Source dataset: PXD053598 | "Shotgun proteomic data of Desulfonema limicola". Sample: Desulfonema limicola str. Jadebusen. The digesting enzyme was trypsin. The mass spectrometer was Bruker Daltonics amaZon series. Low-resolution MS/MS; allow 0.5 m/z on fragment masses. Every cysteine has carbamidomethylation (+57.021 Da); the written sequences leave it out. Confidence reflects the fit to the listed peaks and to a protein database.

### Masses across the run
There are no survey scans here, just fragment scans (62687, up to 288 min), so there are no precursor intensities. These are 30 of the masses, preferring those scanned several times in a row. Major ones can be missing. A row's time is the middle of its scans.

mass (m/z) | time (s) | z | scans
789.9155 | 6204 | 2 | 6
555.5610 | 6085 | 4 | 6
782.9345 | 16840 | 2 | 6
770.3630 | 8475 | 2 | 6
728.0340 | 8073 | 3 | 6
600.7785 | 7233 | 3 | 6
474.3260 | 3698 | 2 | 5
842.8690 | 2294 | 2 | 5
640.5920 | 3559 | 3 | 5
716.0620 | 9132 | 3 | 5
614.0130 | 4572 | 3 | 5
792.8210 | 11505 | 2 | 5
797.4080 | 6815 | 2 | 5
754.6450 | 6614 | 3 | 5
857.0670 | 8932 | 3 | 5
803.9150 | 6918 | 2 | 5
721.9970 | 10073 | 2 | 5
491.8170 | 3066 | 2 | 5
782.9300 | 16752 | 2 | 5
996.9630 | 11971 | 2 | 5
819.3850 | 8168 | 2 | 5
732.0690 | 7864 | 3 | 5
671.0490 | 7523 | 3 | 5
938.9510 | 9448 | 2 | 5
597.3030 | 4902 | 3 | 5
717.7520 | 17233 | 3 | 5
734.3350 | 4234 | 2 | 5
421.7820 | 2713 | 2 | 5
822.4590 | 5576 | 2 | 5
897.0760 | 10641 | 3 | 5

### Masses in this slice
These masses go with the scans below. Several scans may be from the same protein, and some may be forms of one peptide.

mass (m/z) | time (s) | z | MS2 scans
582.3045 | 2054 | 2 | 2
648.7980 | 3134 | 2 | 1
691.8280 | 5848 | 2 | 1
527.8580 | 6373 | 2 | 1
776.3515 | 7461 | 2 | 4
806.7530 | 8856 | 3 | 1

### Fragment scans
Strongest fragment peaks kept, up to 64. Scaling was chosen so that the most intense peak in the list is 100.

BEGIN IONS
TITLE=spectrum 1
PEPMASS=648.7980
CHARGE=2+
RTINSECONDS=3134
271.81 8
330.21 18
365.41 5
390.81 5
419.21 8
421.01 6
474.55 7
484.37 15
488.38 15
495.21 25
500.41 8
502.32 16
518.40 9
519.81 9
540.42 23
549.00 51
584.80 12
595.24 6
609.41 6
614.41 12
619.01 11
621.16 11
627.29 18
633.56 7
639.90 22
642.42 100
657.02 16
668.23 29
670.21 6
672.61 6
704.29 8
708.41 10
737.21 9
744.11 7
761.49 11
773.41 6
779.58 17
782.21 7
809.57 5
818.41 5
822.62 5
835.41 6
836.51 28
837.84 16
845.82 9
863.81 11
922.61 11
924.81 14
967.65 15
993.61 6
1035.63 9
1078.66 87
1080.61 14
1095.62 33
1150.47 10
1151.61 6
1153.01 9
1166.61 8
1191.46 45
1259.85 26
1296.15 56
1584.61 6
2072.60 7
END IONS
Call: AEEMGHPGLLDK, confident
From: CO-methylating acetyl-CoA synthase (cdhC, A0A975B8J2)
Ions assigned: b3 (330.21), y8(2+) (419.21), y9(2+) (484.37), y4 (488.38), b5 or b10(2+) (518.40), y10(2+) (549.00), a6 (627.29), precursor-18(2+) (639.90), y6 (642.42), y7-18 (761.49), y7 (779.58), b8 (809.57), y8-18 (818.41), y8 (836.51), b9 (922.61), y9 (967.65), b10 (1035.63), b11 (1150.47), b11 iso1 (1151.61)

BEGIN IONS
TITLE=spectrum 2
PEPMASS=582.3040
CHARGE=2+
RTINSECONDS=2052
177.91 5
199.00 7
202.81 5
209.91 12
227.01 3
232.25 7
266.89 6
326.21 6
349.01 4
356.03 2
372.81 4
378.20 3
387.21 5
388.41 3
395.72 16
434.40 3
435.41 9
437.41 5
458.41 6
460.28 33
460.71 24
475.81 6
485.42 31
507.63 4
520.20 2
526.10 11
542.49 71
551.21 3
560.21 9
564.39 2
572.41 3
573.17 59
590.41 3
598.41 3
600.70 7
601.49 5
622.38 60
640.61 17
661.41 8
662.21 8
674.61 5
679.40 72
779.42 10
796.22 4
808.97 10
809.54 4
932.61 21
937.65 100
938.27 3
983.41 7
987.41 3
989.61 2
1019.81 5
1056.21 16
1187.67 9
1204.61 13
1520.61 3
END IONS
Call: IIEEHGPGVGR, confident
From: DUF1638 (dnl_04620, A0A975B3Q7)
Ions assigned: y2 (232.25), y8-18(2+) (395.72), y9-18(2+) (460.28), y5 or b4 (485.42), y10(2+) (526.10), y6 (542.49), precursor-18(2+) (573.17), b5 (622.38), y7 (679.40), b9 (932.61), y9 (937.65), b10 (989.61)

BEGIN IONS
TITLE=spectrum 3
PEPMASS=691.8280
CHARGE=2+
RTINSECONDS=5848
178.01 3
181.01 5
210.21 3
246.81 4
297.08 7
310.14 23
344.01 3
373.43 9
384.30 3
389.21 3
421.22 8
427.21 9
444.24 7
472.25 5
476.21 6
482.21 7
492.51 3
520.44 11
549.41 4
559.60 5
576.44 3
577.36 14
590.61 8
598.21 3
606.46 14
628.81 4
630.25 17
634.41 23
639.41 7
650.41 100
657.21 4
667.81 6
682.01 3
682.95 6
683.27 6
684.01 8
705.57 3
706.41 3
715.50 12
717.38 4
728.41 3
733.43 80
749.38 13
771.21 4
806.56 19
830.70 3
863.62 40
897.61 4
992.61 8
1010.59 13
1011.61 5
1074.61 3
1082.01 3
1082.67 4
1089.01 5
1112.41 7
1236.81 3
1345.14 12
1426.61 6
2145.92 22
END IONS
Call: VAMAFGGVPAGDYK, confident
From: CO-methylating acetyl-CoA synthase (cdhC, A0A975B8J2)
Ions assigned: y2 (310.14), b4 (373.43), y4 (482.21), a5 (492.51), b5 (520.44), a6 (549.41), b6 (577.36), a7 (606.46), b7 (634.41), y6 (650.41), precursor-18(2+) (682.95), a8 (705.57), b8-18 (715.50), b8 (733.43), y7 (749.38), y8 (806.56), b9 (830.70), y9 (863.62), y10-18 (992.61), y10 (1010.59), y10 iso1 (1011.61), b13 (1236.81)

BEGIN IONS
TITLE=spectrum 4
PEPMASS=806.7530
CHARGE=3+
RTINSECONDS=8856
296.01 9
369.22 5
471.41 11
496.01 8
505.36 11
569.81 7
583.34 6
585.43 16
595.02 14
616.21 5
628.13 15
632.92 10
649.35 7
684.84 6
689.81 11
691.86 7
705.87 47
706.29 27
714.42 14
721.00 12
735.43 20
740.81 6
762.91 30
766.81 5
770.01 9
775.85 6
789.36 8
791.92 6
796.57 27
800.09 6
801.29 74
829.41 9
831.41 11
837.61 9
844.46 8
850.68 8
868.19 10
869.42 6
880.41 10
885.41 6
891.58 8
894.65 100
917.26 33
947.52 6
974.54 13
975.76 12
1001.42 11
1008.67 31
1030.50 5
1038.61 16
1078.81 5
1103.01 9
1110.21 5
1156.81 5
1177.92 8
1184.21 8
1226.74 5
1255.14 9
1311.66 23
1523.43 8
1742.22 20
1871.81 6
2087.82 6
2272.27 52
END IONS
Call: DRDDFDVDYIGVNPIVNAGPVK, confident
From: Alginate export domain-containing protein (dnl_54760, A0A975GJJ1)
Ions assigned: b3-18 (369.22), y5 (471.41), y12(2+) (583.34), y6 (585.43), b10(2+) (628.13), b5 (649.35), b12(2+) (705.87), y14(2+) (721.00), b13(2+) (762.91), b15(2+) (868.19), y17(2+) (885.41), y9 (894.65), b16(2+) (917.26), b17(2+) (974.54), b18-18(2+) or b18-17(2+) (1001.42), y10 (1008.67), b19(2+) (1038.61), b11 (1311.66), b21 (2272.27)

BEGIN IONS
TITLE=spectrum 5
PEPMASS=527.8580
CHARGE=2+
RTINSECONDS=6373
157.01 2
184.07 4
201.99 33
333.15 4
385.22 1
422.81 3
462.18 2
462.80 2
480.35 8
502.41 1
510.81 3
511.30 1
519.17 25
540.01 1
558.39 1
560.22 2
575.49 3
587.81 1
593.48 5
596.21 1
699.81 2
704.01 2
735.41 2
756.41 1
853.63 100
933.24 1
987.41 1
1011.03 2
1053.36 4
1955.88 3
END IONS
Call: none found

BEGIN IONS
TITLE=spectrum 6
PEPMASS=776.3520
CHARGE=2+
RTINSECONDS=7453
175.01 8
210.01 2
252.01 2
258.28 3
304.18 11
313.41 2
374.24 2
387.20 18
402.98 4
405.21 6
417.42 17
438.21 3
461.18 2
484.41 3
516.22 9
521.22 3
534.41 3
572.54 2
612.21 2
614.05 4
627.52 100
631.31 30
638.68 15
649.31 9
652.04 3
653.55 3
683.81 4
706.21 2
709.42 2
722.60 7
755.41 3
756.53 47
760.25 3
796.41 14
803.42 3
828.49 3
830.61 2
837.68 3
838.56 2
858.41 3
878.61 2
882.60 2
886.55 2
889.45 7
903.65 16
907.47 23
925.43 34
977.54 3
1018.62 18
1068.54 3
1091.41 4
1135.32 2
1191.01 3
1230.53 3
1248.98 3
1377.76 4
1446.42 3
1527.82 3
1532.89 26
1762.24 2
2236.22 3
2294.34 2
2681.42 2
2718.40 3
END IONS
Call: EFQEDFEPILER, confident
From: CO-methylating acetyl-CoA synthase (cdhC, A0A975B8J2)
Ions assigned: y1 (175.01), y2 (304.18), b3-18 (387.20), b3 (405.21), y3 (417.42), b4-18 (516.22), b4 (534.41), y5 (627.52), b5-18 (631.31), y10(2+) (638.68), b5 (649.31), y6 (756.53), b6 (796.41), y7-17 (886.55), y7 (903.65), b7-18 (907.47), b7 (925.43), y8 (1018.62), b10-18 (1230.53), b11 (1377.76)

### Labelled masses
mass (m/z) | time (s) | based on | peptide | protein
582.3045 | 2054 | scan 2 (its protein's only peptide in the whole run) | IIEEHGPGVGR | DUF1638 (A0A975B3Q7) (rests on one peptide)
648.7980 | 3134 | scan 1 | AEEMGHPGLLDK | cdhC
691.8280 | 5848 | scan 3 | VAMAFGGVPAGDYK | cdhC
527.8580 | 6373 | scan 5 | not assigned | -
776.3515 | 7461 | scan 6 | EFQEDFEPILER | cdhC
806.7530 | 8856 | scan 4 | DRDDFDVDYIGVNPIVNAGPVK | Alginate export domain-containing protein (A0A975GJJ1)

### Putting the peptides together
- Scans 1, 3 and 6: 3 peptides of CO-methylating acetyl-CoA synthase (cdhC, A0A975B8J2). These scans cover residues 229-242, 402-413 and 694-705 of its 737 residues.